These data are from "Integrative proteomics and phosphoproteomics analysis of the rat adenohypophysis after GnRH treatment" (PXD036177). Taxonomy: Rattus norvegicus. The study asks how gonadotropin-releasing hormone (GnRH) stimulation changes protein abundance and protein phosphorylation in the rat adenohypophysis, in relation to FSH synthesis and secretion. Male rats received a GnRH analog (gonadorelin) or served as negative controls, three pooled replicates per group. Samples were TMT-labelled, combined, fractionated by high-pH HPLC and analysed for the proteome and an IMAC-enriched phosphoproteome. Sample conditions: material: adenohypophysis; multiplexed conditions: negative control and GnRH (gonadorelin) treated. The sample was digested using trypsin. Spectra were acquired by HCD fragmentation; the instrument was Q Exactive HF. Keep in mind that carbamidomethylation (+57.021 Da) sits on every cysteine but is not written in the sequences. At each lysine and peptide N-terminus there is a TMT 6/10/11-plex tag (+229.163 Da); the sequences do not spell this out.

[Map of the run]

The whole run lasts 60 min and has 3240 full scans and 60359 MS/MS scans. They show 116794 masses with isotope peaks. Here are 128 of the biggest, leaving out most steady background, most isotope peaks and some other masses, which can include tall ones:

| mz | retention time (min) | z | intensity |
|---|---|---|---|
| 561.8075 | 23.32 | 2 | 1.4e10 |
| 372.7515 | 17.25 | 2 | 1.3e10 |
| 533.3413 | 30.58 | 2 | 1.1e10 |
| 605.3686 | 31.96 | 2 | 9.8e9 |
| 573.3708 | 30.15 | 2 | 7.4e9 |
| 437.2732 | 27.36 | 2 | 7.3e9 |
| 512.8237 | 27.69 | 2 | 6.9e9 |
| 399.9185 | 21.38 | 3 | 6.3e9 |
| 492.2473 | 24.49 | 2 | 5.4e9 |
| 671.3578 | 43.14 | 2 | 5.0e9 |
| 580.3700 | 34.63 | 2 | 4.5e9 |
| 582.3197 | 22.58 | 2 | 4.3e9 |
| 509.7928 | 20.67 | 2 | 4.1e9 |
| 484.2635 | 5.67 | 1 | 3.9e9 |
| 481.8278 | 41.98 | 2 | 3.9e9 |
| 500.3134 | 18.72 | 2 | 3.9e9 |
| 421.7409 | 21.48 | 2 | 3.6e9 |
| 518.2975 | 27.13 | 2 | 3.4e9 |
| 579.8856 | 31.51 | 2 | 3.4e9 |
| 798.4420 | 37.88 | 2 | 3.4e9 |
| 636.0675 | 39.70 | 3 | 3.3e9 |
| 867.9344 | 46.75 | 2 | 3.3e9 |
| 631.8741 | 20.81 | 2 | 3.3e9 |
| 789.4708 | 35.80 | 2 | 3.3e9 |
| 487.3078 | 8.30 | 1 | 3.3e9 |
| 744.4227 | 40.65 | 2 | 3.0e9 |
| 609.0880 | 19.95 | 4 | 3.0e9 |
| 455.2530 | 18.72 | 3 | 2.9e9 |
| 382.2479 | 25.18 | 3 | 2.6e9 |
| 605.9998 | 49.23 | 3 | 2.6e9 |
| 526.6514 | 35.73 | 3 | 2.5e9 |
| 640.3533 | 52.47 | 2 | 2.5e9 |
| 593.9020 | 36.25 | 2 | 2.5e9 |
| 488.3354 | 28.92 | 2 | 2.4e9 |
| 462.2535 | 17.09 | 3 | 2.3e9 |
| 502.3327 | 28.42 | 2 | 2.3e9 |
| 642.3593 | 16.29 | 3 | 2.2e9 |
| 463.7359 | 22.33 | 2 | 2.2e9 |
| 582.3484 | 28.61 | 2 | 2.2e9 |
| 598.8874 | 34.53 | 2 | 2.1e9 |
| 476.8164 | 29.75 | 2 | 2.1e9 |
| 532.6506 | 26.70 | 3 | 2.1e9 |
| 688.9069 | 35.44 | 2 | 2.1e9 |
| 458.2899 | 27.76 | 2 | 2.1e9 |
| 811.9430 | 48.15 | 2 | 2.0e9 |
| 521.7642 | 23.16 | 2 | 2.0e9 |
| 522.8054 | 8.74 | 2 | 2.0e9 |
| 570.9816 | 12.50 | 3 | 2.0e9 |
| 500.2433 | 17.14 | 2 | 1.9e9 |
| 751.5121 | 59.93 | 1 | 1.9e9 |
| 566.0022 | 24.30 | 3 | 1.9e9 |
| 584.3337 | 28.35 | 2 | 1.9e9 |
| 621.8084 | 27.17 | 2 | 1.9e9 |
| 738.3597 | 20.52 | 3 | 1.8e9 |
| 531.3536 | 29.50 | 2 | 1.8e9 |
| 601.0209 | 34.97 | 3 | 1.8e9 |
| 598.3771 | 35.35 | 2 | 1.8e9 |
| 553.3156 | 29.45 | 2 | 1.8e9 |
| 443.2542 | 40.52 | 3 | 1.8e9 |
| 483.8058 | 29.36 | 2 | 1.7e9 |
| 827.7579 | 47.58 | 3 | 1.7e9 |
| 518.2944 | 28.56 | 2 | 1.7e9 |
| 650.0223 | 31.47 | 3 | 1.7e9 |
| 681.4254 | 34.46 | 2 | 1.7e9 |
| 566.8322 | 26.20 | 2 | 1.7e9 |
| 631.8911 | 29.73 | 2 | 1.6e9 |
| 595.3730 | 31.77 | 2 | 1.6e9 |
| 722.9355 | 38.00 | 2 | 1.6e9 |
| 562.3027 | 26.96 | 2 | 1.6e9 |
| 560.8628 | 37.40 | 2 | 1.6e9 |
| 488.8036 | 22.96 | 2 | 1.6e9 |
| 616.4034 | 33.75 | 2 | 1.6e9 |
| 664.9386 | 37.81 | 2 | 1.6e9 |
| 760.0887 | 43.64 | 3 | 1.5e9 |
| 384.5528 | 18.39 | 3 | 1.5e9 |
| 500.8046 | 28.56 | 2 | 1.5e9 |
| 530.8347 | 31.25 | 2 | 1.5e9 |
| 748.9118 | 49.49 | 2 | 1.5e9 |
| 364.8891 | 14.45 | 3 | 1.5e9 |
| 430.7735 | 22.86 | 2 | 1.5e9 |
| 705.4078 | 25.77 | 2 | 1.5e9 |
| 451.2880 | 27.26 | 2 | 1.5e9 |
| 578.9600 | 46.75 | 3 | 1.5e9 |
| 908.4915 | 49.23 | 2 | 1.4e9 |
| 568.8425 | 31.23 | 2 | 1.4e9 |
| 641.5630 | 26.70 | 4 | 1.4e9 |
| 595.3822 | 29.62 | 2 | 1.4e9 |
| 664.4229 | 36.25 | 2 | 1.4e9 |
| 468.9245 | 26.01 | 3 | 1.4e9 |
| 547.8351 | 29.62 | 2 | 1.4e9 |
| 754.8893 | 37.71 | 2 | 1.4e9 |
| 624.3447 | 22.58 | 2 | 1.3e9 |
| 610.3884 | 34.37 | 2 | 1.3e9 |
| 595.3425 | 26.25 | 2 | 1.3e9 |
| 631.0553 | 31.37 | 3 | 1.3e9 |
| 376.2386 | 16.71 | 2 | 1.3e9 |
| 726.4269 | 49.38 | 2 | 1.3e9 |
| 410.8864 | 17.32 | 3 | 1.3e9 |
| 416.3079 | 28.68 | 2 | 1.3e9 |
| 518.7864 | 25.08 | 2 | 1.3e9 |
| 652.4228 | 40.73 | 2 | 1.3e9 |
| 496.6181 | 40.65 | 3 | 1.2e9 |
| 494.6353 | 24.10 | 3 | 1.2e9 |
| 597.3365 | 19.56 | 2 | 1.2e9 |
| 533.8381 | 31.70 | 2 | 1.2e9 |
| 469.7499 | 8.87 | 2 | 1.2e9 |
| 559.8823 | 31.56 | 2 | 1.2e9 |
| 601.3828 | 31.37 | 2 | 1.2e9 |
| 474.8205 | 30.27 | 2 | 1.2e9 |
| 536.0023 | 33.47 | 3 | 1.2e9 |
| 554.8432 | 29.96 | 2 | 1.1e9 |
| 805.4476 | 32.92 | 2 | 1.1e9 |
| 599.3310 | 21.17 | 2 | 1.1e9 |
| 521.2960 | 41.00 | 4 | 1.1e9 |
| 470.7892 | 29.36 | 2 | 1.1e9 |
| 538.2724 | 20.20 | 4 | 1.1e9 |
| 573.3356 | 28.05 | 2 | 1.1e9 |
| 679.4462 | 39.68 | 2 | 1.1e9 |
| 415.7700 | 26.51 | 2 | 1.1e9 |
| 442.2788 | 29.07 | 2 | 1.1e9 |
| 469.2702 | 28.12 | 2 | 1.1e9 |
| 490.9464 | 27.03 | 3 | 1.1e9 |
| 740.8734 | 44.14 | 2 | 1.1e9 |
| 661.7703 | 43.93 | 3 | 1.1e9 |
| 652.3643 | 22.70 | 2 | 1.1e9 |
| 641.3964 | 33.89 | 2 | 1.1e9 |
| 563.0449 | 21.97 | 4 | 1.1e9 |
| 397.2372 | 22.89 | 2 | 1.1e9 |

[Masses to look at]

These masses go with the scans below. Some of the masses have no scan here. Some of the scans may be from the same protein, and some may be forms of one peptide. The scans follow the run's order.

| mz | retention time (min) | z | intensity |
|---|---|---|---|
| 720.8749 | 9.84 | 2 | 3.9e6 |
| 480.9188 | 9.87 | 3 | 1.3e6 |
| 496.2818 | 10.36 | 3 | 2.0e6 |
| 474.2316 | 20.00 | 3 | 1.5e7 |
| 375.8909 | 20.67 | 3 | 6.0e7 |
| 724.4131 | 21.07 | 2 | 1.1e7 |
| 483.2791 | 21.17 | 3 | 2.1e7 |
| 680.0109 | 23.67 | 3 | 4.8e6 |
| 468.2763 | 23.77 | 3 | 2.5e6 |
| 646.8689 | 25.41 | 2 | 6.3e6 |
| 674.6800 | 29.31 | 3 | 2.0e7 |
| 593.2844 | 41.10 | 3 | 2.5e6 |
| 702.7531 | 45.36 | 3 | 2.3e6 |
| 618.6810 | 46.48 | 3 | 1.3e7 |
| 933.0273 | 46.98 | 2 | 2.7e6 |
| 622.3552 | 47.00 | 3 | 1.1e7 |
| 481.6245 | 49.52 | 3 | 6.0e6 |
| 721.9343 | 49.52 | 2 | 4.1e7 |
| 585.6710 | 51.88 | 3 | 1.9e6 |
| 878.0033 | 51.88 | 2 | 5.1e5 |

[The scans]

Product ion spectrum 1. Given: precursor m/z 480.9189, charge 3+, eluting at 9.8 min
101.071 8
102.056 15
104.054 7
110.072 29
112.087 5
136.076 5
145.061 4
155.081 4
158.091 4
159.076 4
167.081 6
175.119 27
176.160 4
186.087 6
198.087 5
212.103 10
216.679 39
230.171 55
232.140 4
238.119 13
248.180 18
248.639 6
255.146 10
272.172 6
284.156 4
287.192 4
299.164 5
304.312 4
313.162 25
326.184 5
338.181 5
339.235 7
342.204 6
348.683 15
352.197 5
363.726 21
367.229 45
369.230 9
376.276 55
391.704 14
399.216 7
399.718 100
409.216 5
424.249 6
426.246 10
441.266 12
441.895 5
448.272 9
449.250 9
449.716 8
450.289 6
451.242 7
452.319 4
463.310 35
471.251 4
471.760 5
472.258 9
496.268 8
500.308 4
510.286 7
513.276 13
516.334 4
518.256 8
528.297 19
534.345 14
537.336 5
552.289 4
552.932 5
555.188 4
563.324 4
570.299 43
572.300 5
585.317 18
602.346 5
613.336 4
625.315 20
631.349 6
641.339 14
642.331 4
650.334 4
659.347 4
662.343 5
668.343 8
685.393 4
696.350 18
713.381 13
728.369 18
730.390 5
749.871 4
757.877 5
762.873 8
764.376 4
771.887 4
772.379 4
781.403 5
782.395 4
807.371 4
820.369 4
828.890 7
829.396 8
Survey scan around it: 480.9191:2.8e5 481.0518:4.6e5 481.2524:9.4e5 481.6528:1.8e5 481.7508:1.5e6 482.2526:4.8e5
Peak annotations: 175.119 [y1+ +R], 272.172 [y2+ +P], 369.230 [y3+ +P], 426.246 [y4+ +G], 513.276 [y5+ +S], 570.299 [y6+ +G], 641.339 [y7+ +A], 728.369 [y8+ +S], 287.192 [b1+ +G], 441.266 [b3+ +PG], 528.297 [b4+ +S], 585.317 [b5+ +G], 713.381 [b6+ +Q], 158.091 [y1-NH3+], 255.146 [y2-NH3+], 352.197 [y3-NH3+], 409.216 [y4-NH3+], 552.289 [y6-H2O+], 510.286 [b4-H2O+], 696.350 [b6-NH3+], 782.395 [b7-H2O+], 101.071 [imm(Q)], 112.087 [imm(R-NH3)], 230.171 [whole tag]
Peptide: GPGSGQSAGSGPPR (secure)
From: Menin (Men1, Q9WVR8)

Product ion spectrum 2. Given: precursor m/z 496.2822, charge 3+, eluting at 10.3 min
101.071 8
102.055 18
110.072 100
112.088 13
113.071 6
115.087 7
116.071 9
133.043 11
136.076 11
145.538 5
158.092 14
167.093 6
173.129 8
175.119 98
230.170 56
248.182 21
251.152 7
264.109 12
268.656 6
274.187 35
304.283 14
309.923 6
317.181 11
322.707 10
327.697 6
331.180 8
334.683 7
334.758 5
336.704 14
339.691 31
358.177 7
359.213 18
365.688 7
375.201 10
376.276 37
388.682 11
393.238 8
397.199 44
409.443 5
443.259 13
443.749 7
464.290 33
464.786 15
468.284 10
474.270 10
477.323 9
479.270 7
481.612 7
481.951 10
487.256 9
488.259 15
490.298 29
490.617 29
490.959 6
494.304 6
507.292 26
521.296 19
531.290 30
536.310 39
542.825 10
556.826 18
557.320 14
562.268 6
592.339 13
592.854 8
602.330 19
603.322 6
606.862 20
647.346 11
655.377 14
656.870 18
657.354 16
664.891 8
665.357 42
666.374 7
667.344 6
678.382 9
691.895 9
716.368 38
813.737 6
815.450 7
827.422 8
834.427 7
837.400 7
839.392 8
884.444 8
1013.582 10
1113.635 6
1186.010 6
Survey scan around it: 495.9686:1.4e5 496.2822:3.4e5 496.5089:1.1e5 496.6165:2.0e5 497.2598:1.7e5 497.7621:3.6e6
Peak annotations: 175.119 [y1+ +R], 375.201 [y3+ +AE], 474.270 [y4+ +V], 531.290 [y5+ +G], 602.330 [y6+ +A], 716.368 [y7+ +N], 815.450 [y8+ +V], 336.704 [b4++], 443.259 [b6++ +VN], 1013.582 [b8+ +AG], 507.292 [b8++], 556.826 [b9++ +V], 592.339 [b10++ +A], 656.870 [b11++ +E], 158.092 [y1-NH3+], 358.177 [y3-NH3+], 655.377 [b4-NH3+], 327.697 [b4-H2O++], 490.617 [p-NH3+++], 101.071 [imm(Q)], 102.055 [imm(E)], 112.088 [imm(R-NH3)], 230.170 [whole tag]
Peptide: RGQTVNAGVAER (secure)
From: Menin (Men1, Q9WVR8)

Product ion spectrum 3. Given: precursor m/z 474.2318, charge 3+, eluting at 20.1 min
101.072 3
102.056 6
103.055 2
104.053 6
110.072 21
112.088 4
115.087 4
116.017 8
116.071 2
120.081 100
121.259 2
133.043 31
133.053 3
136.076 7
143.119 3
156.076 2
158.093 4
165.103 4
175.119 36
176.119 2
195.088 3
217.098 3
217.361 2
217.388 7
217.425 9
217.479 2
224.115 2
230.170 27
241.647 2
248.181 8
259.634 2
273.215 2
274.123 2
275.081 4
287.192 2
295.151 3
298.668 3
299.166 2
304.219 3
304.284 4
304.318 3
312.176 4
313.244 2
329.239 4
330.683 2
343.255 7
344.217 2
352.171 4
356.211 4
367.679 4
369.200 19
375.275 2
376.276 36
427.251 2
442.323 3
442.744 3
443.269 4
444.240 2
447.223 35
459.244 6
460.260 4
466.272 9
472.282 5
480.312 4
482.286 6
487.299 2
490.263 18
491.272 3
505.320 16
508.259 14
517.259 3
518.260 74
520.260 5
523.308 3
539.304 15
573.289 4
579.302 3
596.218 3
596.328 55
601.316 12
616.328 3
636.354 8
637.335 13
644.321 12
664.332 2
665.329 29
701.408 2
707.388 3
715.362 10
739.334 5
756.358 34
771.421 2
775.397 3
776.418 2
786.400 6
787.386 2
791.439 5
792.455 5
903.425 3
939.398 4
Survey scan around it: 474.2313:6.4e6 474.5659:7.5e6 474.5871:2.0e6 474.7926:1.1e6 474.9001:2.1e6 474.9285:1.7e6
Peak annotations: 175.119 [y1+ +R], 312.176 [y2+ +H], 369.200 [y3+ +G], 482.286 [y4+ +L], 241.647 [y4++], 539.304 [y5+ +G], 596.328 [y6+ +G], 298.668 [y6++], 756.358 [y7+ +C], 903.425 [y8+ +F], 287.192 [b1+ +G], 447.223 [b2+ +C], 518.260 [b3+ +A], 665.329 [b4+ +F], 939.398 [b7+ +CGG], 158.093 [y1-NH3+], 295.151 [y2-NH3+], 352.171 [y3-NH3+], 579.302 [y6-NH3+], 739.334 [y7-NH3+], 490.263 [a3+], 637.335 [a4+], 195.088 [int GH], 275.081 [int CGG], 110.072 [imm(H)], 112.088 [imm(R-NH3)], 120.081 [imm(F)], 133.043 [imm(C(cam))], 230.170 [whole tag]
Peptide: GCAFCGGLGHR (secure)
From: Probable ATP-dependent RNA helicase DDX41 (Ddx41, A6KAR2)

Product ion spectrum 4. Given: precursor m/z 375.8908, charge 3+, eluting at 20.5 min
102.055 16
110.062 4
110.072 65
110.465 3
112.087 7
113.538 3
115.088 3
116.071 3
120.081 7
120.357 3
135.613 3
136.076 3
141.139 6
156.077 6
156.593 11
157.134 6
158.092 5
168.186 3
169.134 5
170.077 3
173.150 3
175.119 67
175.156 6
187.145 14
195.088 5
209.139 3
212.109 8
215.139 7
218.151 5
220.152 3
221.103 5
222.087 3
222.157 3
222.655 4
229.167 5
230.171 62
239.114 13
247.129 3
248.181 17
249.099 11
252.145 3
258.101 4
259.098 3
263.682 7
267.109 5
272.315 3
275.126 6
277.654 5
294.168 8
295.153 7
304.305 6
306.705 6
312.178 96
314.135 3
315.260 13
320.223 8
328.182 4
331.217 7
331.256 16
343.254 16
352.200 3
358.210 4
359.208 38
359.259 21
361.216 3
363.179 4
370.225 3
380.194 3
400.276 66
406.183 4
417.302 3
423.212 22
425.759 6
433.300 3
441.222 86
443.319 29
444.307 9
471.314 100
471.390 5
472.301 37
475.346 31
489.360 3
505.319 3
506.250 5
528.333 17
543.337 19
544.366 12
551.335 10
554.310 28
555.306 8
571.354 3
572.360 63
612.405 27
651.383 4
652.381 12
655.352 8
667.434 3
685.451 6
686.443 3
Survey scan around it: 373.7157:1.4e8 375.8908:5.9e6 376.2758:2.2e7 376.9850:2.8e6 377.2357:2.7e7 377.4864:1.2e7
Peak annotations: 175.119 [y1+ +R], 312.178 [y2+ +H], 156.593 [y2++], 441.222 [y3+ +E], 554.310 [y4+ +L], 277.654 [y4++], 655.352 [y5+ +T], 328.182 [y5++], 343.254 [b1+ +L], 400.276 [b2+ +G], 471.314 [b3+ +A], 572.360 [b4+ +T], 685.451 [b5+ +L], 158.092 [y1-NH3+], 294.168 [y2-H2O+], 295.153 [y2-NH3+], 423.212 [y3-H2O+], 212.109 [y3-H2O++], 667.434 [b5-H2O+], 315.260 [a1+], 443.319 [a3+], 544.366 [a4+], 187.145 [int TL-CO], 215.139 [int TL], 239.114 [int EH-CO], 249.099 [int EH-H2O], 267.109 [int EH], 380.194 [int LEH], 102.055 [imm(E)], 110.072 [imm(H)], 112.087 [imm(R-NH3)], 230.171 [whole tag]
Peptide: LGATLEHR (secure)
From: Thiamine-triphosphatase (Thtpa, Q8CGV7)

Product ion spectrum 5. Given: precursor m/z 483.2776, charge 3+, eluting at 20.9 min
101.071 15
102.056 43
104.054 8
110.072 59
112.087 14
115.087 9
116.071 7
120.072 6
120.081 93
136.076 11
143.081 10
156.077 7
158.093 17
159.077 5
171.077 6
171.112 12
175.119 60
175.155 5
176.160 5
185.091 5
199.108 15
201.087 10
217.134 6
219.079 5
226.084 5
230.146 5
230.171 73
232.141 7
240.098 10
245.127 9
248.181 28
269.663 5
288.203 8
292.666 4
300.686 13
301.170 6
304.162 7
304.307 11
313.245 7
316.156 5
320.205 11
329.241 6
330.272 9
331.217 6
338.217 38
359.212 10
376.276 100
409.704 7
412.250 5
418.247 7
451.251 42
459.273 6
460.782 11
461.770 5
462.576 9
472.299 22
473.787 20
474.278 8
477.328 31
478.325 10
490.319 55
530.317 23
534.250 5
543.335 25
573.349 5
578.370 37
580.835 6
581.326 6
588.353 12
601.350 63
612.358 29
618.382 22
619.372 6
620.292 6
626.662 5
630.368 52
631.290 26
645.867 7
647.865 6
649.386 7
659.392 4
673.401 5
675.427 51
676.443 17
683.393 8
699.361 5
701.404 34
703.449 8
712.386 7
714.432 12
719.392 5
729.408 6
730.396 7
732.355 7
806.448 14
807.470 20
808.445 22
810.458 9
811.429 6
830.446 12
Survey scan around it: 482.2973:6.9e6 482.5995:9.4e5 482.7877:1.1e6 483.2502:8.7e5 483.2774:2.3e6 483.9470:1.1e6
Peak annotations: 376.276 [y1+ +K], 490.319 [y2+ +N], 618.382 [y3+ +Q], 359.212 [b1+ +E], 472.299 [b2+ +L], 543.335 [b3+ +A], 630.368 [b4+ +S], 701.404 [b5+ +A], 830.446 [b6+ +E], 601.350 [y3-NH3+], 729.408 [y4-H2O+], 730.396 [y4-NH3+], 612.358 [b4-H2O+], 683.393 [b5-H2O+], 331.217 [a1+], 101.071 [imm(Q)], 102.056 [imm(E)], 230.171 [whole tag]
Peptide: ELASAEQNK (secure)
From: DNA repair protein RAD50 (Rad50, Q9JIL8)

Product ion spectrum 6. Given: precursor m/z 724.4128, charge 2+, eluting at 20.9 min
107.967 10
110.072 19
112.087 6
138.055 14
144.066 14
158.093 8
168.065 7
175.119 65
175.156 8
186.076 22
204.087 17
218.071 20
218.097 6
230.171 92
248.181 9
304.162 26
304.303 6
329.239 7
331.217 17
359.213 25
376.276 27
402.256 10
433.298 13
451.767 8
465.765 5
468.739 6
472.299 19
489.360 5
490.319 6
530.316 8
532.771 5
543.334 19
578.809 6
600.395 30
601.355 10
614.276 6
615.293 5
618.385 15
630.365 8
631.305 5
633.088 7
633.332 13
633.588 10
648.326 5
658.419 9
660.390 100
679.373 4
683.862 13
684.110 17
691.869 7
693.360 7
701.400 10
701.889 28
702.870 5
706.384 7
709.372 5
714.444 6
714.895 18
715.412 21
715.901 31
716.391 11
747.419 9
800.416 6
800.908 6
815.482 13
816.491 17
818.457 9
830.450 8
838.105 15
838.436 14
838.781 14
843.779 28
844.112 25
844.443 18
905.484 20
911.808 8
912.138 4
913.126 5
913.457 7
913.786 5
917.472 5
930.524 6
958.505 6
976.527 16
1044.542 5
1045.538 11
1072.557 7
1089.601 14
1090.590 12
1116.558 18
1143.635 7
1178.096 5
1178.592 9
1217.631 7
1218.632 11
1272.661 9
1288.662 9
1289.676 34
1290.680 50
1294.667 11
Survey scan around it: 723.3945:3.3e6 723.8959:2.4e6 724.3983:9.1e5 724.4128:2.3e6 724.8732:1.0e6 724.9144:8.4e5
Same neutral mass as scan 5, at another charge and at about the same time. The peaks in common include scan 5's b1+, b2+, b3+, b4+, b5+, b6+, y1+ and y2+.
Peak annotations: 376.276 [y1+ +K], 490.319 [y2+ +N], 747.419 [y4+ +EQ], 818.457 [y5+ +A], 905.484 [y6+ +S], 976.527 [y7+ +A], 1089.601 [y8+ +L], 359.213 [b1+ +E], 472.299 [b2+ +L], 543.334 [b3+ +A], 630.365 [b4+ +S], 701.400 [b5+ +A], 830.450 [b6+ +E], 958.505 [b7+ +Q], 1072.557 [b8+ +N], 601.355 [y3-NH3+], 331.217 [a1+], 715.412 [p-H2O++], 715.901 [p-NH3++], 230.171 [whole tag]
Peptide: ELASAEQNK (secure)
From: DNA repair protein RAD50 (Rad50, Q9JIL8)

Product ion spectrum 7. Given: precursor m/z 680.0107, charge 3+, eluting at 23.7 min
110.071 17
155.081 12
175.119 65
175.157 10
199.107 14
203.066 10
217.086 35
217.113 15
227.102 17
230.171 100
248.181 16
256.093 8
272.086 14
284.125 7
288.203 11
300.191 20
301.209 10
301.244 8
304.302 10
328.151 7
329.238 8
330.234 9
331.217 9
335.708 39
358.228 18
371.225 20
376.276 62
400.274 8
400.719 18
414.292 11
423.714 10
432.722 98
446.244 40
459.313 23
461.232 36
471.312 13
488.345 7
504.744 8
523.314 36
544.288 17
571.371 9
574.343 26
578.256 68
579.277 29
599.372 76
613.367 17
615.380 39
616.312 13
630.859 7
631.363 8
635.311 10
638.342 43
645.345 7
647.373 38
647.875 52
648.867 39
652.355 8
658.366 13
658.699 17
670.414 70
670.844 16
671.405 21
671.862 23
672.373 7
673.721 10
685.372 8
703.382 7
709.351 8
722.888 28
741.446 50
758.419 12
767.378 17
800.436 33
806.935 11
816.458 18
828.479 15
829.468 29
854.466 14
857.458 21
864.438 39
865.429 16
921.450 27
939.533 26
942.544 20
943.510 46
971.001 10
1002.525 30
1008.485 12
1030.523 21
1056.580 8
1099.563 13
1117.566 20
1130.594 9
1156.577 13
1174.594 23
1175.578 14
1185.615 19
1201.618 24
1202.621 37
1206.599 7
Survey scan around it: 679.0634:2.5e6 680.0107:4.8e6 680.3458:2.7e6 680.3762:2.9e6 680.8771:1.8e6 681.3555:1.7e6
Peak annotations: 376.276 [y1+ +K], 523.314 [y2+ +M(+15.99)], 638.342 [y3+ +D], 767.378 [y4+ +E], 864.438 [y5+ +P], 432.722 [y5++], 921.450 [y6+ +G], 461.232 [y6++], 1008.485 [y7+ +S], 504.744 [y7++], 301.209 [b1+ +A], 414.292 [b2+ +L], 471.312 [b3+ +G], 599.372 [b4+ +Q], 670.414 [b5+ +A], 741.446 [b6+ +A], 828.479 [b7+ +S], 943.510 [b8+ +D], 1030.523 [b9+ +S], 1117.566 [b10+ +S], 1174.594 [b11+ +G], 459.313 [y2-CH4SO+], 574.343 [y3-CH4SO+], 703.382 [y4-CH4SO+], 800.436 [y5-CH4SO+], 400.719 [y5-CH4SO++], 423.714 [y5-H2O++], 857.458 [y6-CH4SO+], 1099.563 [b10-H2O+], 1156.577 [b11-H2O+], 284.125 [int GPE], 230.171 [whole tag]
Peptide: ALGQAASDSSGPEDM(+15.99)K (secure)
From: Nodal modulator 1 (Nomo1, D3ZSA9)

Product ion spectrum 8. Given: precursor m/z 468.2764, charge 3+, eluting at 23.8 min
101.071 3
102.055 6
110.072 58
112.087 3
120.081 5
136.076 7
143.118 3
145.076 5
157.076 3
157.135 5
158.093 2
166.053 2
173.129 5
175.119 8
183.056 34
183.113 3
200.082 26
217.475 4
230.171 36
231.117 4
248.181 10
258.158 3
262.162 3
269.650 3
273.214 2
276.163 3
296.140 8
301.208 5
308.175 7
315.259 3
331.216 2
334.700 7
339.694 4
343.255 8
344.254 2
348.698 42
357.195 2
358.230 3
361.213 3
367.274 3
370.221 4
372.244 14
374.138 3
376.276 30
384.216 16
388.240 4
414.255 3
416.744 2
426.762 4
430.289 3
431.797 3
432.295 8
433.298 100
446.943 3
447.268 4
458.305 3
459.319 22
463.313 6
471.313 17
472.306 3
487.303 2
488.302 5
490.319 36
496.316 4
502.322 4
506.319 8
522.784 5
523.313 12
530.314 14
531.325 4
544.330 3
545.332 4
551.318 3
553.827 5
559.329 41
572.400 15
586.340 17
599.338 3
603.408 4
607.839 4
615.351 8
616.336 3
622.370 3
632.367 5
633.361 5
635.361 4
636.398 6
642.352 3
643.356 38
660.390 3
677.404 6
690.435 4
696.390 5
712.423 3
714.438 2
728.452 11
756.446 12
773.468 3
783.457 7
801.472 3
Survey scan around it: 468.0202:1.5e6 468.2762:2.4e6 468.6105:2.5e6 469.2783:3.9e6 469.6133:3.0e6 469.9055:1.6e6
Peak annotations: 376.276 [y1+ +K], 523.313 [y2+ +M(+15.99)], 262.162 [y2++], 636.398 [y3+ +I], 331.216 [b1+ +T], 559.329 [b3+ +LD], 696.390 [b4+ +H], 348.698 [b4++], 384.216 [b5++ +A], 572.400 [y3-CH4SO+], 339.694 [b4-H2O++], 446.943 [p-CH4SO+++], 110.072 [imm(H)], 230.171 [whole tag]
Peptide: TLDHAIM(+15.99)K (secure)
From: DNA repair protein RAD50 (Rad50, Q9JIL8)

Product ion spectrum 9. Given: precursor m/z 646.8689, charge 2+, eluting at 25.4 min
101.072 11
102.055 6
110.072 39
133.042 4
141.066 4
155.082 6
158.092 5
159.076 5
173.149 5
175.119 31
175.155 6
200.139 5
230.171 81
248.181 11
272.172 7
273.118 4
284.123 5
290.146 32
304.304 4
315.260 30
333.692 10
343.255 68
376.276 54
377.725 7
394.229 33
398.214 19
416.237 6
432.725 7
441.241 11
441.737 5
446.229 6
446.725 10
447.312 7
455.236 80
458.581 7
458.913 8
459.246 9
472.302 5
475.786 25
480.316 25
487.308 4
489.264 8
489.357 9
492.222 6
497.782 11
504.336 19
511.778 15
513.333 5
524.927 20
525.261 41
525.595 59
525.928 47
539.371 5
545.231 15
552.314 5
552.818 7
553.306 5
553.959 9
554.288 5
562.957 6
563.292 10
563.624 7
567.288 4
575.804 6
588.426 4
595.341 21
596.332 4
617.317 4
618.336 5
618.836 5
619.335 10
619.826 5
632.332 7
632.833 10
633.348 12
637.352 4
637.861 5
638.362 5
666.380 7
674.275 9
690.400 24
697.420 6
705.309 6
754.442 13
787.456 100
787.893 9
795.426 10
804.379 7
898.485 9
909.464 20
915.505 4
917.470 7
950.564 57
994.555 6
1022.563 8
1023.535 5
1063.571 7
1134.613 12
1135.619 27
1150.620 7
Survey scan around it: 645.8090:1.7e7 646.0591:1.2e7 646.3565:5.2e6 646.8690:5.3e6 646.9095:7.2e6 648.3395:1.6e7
Peak annotations: 376.276 [y1+ +K], 489.357 [y2+ +L], 588.426 [y3+ +V], 416.237 [b2+ +GE], 705.309 [b4+ +CE], 804.379 [b5+ +V], 917.470 [b6+ +L], 637.861 [p-H2O++], 638.362 [p-NH3++], 102.055 [imm(E)], 133.042 [imm(C(cam))], 230.171 [whole tag]
Peptide: GECEVLK (probable)
From: AP-3 complex subunit delta-1 (Ap3d1, F7F0K5)

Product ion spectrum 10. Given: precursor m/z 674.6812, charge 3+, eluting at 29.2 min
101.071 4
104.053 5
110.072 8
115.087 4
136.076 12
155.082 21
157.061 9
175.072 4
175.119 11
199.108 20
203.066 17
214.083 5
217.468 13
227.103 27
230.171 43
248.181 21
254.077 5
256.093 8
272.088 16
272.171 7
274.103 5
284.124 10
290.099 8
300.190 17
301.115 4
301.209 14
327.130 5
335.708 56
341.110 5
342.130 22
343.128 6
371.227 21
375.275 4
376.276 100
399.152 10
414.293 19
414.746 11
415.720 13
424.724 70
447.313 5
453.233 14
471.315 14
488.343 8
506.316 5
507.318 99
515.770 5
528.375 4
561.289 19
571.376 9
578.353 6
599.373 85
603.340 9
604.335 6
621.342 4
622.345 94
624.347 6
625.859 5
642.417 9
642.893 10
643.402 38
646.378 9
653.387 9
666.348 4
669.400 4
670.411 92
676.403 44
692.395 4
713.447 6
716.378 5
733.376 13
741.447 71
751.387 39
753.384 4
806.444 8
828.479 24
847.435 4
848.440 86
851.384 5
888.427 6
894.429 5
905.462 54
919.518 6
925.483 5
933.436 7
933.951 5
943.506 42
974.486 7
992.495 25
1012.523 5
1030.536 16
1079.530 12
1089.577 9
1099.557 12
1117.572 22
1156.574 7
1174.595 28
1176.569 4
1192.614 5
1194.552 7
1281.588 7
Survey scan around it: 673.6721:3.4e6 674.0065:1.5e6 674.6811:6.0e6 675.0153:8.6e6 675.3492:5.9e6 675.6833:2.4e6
Against scan 7, the neutral mass is about 15.99 Da lighter. Shared peaks include that scan's b5+, b6+, b7+, b8+, b9+, b10+, b11+ and y1+. Moved by the same mass, divided by the ion's charge: scan 7's y2+ to 507.318, y3+ to 622.345, y4+ to 751.387, y5+ to 848.440, y5++ to 424.724.
Peak annotations: 376.276 [y1+ +K], 507.318 [y2+ +M], 622.345 [y3+ +D], 751.387 [y4+ +E], 848.440 [y5+ +P], 424.724 [y5++], 905.462 [y6+ +G], 453.233 [y6++], 992.495 [y7+ +S], 1079.530 [y8+ +S], 1194.552 [y9+ +D], 1281.588 [y10+ +S], 301.209 [b1+ +A], 414.293 [b2+ +L], 471.315 [b3+ +G], 599.373 [b4+ +Q], 670.411 [b5+ +A], 741.447 [b6+ +A], 828.479 [b7+ +S], 943.506 [b8+ +D], 1030.536 [b9+ +S], 1117.572 [b10+ +S], 1174.595 [b11+ +G], 604.335 [y3-H2O+], 733.376 [y4-H2O+], 415.720 [y5-H2O++], 974.486 [y7-H2O+], 653.387 [b5-NH3+], 1012.523 [b9-H2O+], 1099.557 [b10-H2O+], 1156.574 [b11-H2O+], 571.376 [a4+], 642.417 [a5+], 1089.577 [a10+], 155.082 [int GP], 157.061 [int SS-H2O], 175.072 [int SS], 199.108 [int PE-CO], 203.066 [int SD], 227.103 [int PE], 256.093 [int ASD-H2O], 272.088 [int SDS-H2O], 274.103 [int ASD], 284.124 [int GPE], 290.099 [int SDS], 342.130 [int PED], 399.152 [int GPED], 101.071 [imm(Q)], 104.053 [imm(M)], 230.171 [whole tag]
Peptide: ALGQAASDSSGPEDMK (secure)
From: Nodal modulator 1 (Nomo1, D3ZSA9)

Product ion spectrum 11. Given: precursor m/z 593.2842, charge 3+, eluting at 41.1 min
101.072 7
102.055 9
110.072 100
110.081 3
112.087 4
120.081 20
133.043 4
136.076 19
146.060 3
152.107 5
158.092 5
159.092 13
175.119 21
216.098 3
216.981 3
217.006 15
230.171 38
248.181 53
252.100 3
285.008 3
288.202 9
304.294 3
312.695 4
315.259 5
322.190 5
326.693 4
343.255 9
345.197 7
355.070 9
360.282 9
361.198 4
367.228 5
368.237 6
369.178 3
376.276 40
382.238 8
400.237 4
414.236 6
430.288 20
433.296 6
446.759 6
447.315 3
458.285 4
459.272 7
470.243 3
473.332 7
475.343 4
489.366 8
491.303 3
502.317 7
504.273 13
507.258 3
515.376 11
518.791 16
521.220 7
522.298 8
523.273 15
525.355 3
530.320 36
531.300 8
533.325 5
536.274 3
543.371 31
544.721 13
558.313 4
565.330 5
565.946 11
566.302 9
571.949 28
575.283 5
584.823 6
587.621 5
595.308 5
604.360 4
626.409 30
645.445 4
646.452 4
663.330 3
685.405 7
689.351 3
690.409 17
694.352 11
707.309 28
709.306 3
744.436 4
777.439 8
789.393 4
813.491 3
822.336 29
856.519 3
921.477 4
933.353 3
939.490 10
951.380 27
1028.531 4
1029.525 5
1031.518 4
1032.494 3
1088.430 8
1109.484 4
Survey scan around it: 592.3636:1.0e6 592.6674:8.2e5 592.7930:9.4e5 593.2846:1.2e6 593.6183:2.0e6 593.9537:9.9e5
Peak annotations: 175.119 [y1+ +R], 361.198 [y2+ +W], 707.309 [y4+ +WC], 822.336 [y5+ +D], 951.380 [y6+ +E], 1088.430 [y7+ +H], 544.721 [y7++], 343.255 [b1+ +I], 430.288 [b2+ +S], 543.371 [b3+ +I], 690.409 [b4+ +M(+15.99)], 414.236 [b5++ +H], 536.274 [b7++ +ED], 158.092 [y1-NH3+], 525.355 [b3-H2O+], 626.409 [b4-CH4SO+], 315.259 [a1+], 515.376 [a3+], 571.949 [p-CH4SO+++], 102.055 [imm(E)], 110.072 [imm(H)], 112.087 [imm(R-NH3)], 133.043 [imm(C(cam))], 159.092 [imm(W)], 230.171 [whole tag]
Peptide: ISIM(+15.99)HEDWCWR (secure)
From: Nodal modulator 1 (Nomo1, D3ZSA9)

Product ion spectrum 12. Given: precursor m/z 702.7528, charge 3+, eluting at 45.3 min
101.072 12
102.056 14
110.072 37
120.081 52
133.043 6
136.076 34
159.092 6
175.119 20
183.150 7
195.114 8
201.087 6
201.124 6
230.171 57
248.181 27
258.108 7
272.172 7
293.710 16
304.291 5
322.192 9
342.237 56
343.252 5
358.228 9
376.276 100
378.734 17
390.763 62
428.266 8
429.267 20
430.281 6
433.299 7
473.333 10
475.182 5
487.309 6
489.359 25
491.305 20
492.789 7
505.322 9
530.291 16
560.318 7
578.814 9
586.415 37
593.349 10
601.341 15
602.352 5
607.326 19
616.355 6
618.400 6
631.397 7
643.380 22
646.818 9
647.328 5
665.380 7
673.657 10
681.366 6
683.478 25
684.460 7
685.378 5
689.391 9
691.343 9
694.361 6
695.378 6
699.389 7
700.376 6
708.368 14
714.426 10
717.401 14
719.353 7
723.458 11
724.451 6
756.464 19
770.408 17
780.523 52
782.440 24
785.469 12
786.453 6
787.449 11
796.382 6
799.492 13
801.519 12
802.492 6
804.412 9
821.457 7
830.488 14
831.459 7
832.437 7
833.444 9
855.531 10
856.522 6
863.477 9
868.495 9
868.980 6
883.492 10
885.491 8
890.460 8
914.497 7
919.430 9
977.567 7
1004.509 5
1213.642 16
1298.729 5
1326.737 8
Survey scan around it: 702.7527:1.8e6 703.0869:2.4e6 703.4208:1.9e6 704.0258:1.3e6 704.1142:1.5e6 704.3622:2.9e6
Peak annotations: 376.276 [y1+ +K], 489.359 [y2+ +I], 586.415 [y3+ +P], 293.710 [y3++], 683.478 [y4+ +P], 342.237 [y4++], 780.523 [y5+ +P], 390.763 [y5++], 530.291 [b2+ +YH], 643.380 [b3+ +I], 322.192 [b3++], 756.464 [b4+ +L], 378.734 [b4++], 855.531 [b5+ +V], 428.266 [b5++], 492.789 [b6++ +E], 578.814 [b8++ +GD], 1213.642 [b9+ +G], 607.326 [b9++], 1326.737 [b10+ +I], 1298.729 [a10+], 195.114 [int PP], 102.056 [imm(E)], 110.072 [imm(H)], 136.076 [imm(Y)], 230.171 [whole tag]
Peptide: YHILVEGDGIPPPIK (secure)
From: Probable ATP-dependent RNA helicase DDX41 (Ddx41, A6KAR2)

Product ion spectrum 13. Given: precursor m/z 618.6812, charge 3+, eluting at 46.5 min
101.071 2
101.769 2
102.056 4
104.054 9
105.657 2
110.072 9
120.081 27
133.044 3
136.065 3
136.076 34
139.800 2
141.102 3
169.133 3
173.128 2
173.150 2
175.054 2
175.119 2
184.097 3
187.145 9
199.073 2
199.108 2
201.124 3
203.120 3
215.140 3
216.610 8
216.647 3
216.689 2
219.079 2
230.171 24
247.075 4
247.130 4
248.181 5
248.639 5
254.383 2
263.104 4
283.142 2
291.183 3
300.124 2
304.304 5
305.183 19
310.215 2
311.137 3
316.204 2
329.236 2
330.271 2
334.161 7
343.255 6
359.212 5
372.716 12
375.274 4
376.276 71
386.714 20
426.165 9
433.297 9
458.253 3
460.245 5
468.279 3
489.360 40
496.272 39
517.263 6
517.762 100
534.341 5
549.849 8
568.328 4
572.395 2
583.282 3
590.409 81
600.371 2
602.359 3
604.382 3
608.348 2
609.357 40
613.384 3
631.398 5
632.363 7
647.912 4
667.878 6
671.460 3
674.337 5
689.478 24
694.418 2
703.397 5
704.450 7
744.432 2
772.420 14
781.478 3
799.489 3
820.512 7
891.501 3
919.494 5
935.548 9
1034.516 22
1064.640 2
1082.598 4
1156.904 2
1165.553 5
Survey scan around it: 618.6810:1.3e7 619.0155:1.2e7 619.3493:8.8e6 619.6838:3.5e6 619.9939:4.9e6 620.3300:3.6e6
Peak annotations: 376.276 [y1+ +K], 489.360 [y2+ +I], 590.409 [y3+ +T], 689.478 [y4+ +V], 820.512 [y5+ +M], 935.548 [y6+ +D], 468.279 [y6++], 1082.598 [y7+ +F], 359.212 [b1+ +E], 496.272 [b2+ +H], 248.639 [b2++], 609.357 [b3+ +L], 305.183 [b3++], 772.420 [b4+ +Y], 386.714 [b4++], 919.494 [b5+ +F], 460.245 [b5++], 1034.516 [b6+ +D], 517.762 [b6++], 1165.553 [b7+ +M], 583.282 [b7++], 572.395 [y3-H2O+], 671.460 [y4-H2O+], 674.337 [b9-H2O++], 173.128 [int VT-CO], 187.145 [int TI-CO], 201.124 [int VT], 215.140 [int TI], 219.079 [int DM-CO], 247.075 [int DM], 263.104 [int FD], 311.137 [int YF], 426.165 [int YFD], 102.056 [imm(E)], 104.054 [imm(M)], 110.072 [imm(H)], 120.081 [imm(F)], 136.076 [imm(Y)], 230.171 [whole tag]
Peptide: EHLYFDMVTIK (secure)
From: Nodal modulator 1 (Nomo1, D3ZSA9)

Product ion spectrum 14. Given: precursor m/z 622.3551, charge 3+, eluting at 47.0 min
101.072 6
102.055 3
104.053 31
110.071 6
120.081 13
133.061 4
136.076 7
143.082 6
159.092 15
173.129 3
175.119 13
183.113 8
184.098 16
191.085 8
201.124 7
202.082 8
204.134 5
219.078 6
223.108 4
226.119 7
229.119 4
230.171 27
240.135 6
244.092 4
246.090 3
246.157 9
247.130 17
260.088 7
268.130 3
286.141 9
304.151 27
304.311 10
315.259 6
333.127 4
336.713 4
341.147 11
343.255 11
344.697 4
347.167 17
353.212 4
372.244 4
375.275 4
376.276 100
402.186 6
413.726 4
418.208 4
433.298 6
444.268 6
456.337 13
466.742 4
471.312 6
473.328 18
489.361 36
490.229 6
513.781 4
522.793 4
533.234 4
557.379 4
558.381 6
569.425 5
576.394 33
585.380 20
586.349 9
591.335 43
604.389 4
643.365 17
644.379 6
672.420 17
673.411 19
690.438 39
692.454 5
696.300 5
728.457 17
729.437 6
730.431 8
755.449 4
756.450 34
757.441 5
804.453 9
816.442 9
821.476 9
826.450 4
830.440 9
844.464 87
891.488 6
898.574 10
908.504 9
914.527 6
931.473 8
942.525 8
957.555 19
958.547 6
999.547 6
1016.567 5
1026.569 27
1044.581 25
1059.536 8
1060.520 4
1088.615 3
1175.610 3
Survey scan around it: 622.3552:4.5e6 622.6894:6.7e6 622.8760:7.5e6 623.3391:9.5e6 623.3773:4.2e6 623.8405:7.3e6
Peak annotations: 376.276 [y1+ +K], 489.361 [y2+ +I], 576.394 [y3+ +S], 690.438 [y4+ +N], 821.476 [y5+ +M], 908.504 [y6+ +S], 343.255 [b1+ +L], 456.337 [b2+ +L], 585.380 [b3+ +E], 672.420 [b4+ +S], 729.437 [b5+ +G], 844.464 [b6+ +D], 957.555 [b7+ +L], 1044.581 [b8+ +S], 1175.610 [b9+ +M], 558.381 [y3-H2O+], 673.411 [y4-NH3+], 336.713 [y4-H2O++], 804.453 [y5-NH3+], 891.488 [y6-NH3+], 826.450 [b6-H2O+], 1026.569 [b8-H2O+], 315.259 [a1+], 173.129 [int LS-CO], 183.113 [int LS-H2O], 191.085 [int SM-CO], 201.124 [int LS], 202.082 [int NS], 219.078 [int SM], 229.119 [int DL], 246.090 [int MN], 260.088 [int SGD], 286.141 [int GDL], 102.055 [imm(E)], 104.053 [imm(M)], 230.171 [whole tag]
Peptide: LLESGDLSMNSIK (secure)
From: AP-3 complex subunit delta-1 (Ap3d1, F7F0K5)

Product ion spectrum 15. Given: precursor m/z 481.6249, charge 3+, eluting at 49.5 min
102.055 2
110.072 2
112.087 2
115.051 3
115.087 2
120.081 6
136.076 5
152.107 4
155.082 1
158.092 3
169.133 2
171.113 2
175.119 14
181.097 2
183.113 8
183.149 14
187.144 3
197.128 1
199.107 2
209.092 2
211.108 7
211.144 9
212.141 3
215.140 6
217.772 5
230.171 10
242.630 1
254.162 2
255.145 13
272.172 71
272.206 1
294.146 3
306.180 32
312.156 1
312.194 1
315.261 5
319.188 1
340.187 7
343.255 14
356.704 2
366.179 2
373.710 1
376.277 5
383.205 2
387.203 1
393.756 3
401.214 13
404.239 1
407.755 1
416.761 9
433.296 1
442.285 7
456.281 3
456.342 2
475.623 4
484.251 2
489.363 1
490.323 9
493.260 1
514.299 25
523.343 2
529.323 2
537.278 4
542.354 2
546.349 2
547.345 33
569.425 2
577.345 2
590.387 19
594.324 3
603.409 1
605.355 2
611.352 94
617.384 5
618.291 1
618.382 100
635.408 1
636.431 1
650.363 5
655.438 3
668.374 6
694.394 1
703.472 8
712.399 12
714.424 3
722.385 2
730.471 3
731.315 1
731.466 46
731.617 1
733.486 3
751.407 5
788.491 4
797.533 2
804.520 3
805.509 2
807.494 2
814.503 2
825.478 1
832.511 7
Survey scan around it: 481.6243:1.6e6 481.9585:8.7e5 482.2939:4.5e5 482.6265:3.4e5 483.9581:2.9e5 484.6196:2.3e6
Peak annotations: 175.119 [y1+ +R], 272.172 [y2+ +P], 401.214 [y3+ +E], 514.299 [y4+ +L], 611.352 [y5+ +P], 306.180 [y5++], 712.399 [y6+ +T], 356.704 [y6++], 825.478 [y7+ +L], 343.255 [b1+ +L], 490.323 [b2+ +F], 547.345 [b3+ +G], 618.382 [b4+ +A], 731.466 [b5+ +L], 832.511 [b6+ +T], 158.092 [y1-NH3+], 254.162 [y2-H2O+], 255.145 [y2-NH3+], 383.205 [y3-H2O+], 594.324 [y5-NH3+], 694.394 [y6-H2O+], 404.239 [y7-H2O++], 814.503 [b6-H2O+], 315.261 [a1+], 590.387 [a4+], 703.472 [a5+], 804.520 [a6+], 475.623 [p-H2O+++], 171.113 [int TP-CO], 181.097 [int TP-H2O], 183.149 [int PL-CO], 187.144 [int LT-CO], 197.128 [int LT-H2O], 199.107 [int TP], 211.144 [int PL], 215.140 [int LT], 312.194 [int LTP], 340.187 [int PLE], 102.055 [imm(E)], 112.087 [imm(R-NH3)], 120.081 [imm(F)], 230.171 [whole tag]
Peptide: LFGALTPLEPR (secure)
From: AP-3 complex subunit delta-1 (Ap3d1, F7F0K5)

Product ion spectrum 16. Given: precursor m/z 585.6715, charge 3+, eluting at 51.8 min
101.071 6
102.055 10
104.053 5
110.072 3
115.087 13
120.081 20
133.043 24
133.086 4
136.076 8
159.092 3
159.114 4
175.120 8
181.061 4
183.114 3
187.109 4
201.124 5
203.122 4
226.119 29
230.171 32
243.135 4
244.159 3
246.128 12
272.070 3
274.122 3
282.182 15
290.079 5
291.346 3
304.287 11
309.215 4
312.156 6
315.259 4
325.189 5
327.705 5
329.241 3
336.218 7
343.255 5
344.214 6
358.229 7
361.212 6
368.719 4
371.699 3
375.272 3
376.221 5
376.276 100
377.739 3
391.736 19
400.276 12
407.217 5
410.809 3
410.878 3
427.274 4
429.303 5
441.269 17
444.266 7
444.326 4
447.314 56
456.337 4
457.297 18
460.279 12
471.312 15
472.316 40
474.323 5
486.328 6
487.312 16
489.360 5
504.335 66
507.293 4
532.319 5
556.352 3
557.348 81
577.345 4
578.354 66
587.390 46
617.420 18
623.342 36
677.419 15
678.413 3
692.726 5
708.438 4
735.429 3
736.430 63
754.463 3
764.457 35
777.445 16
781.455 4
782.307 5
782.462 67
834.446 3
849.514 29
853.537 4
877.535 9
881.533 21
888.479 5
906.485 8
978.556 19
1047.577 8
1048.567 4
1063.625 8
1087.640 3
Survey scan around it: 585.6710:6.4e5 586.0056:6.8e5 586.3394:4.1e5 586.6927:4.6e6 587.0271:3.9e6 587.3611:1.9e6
Peak annotations: 376.276 [y1+ +K], 504.335 [y2+ +Q], 617.420 [y3+ +L], 309.215 [y3++], 777.445 [y4+ +C], 906.485 [y5+ +E], 361.212 [b1+ +M], 460.279 [b2+ +V], 623.342 [b3+ +Y], 736.430 [b4+ +L], 849.514 [b5+ +L], 978.556 [b6+ +E], 486.328 [y2-H2O+], 487.312 [y2-NH3+], 244.159 [y2-NH3++], 888.479 [y5-H2O+], 376.221 [int VYL], 101.071 [imm(Q)], 102.055 [imm(E)], 104.053 [imm(M)], 133.043 [imm(C(cam))], 136.076 [imm(Y)], 230.171 [whole tag]
Peptide: MVYLLECLQK (secure)
From: Probable ATP-dependent RNA helicase DDX41 (Ddx41, A6KAR2)

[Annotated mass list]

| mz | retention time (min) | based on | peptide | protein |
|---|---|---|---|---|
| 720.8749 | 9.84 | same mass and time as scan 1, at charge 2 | GPGSGQSAGSGPPR | Men1 |
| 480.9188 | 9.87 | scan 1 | GPGSGQSAGSGPPR | Men1 |
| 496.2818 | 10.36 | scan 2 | RGQTVNAGVAER | Men1 |
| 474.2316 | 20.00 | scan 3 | GCAFCGGLGHR | Ddx41 |
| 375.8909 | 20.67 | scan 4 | LGATLEHR | Thtpa |
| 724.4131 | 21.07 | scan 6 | ELASAEQNK | Rad50 |
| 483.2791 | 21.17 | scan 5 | ELASAEQNK | Rad50 |
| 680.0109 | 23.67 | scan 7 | ALGQAASDSSGPEDM(+15.99)K | Nomo1 |
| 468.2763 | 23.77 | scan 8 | TLDHAIM(+15.99)K | Rad50 |
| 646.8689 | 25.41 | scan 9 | GECEVLK | Ap3d1 |
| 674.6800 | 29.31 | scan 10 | ALGQAASDSSGPEDMK | Nomo1 |
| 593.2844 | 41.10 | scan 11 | ISIM(+15.99)HEDWCWR | Nomo1 |
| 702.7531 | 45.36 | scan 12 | YHILVEGDGIPPPIK | Ddx41 |
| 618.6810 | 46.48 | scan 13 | EHLYFDMVTIK | Nomo1 |
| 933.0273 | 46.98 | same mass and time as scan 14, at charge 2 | LLESGDLSMNSIK | Ap3d1 |
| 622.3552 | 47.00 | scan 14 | LLESGDLSMNSIK | Ap3d1 |
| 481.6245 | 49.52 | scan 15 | LFGALTPLEPR | Ap3d1 |
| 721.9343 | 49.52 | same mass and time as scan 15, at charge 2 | LFGALTPLEPR | Ap3d1 |
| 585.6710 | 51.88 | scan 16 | MVYLLECLQK | Ddx41 |
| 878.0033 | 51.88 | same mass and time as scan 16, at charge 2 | MVYLLECLQK | Ddx41 |

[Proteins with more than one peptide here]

- Scans 1 and 2: 2 peptides of Menin (Men1, Q9WVR8). These scans cover residues 207-218 and 503-516 of its 610 residues.
- Scans 3, 12 and 16: 3 peptides of Probable ATP-dependent RNA helicase DDX41 (Ddx41, A6KAR2). These scans cover residues 167-181, 421-430 and 581-591 of its 622 residues.
- Scans 5, 6 and 8: 2 peptides of DNA repair protein RAD50 (Rad50, Q9JIL8). These scans cover residues 600-608 and 1127-1134 of its 1312 residues.
- Scans 7, 10, 11 and 13: 3 peptides of Nodal modulator 1 (Nomo1, D3ZSA9). These scans cover residues 374-384, 549-559 and 1204-1219 of its 1230 residues.
- Scans 9, 14 and 15: 3 peptides of AP-3 complex subunit delta-1 (Ap3d1, F7F0K5). These scans cover residues 244-254, 896-902 and 1112-1124 of its 1204 residues.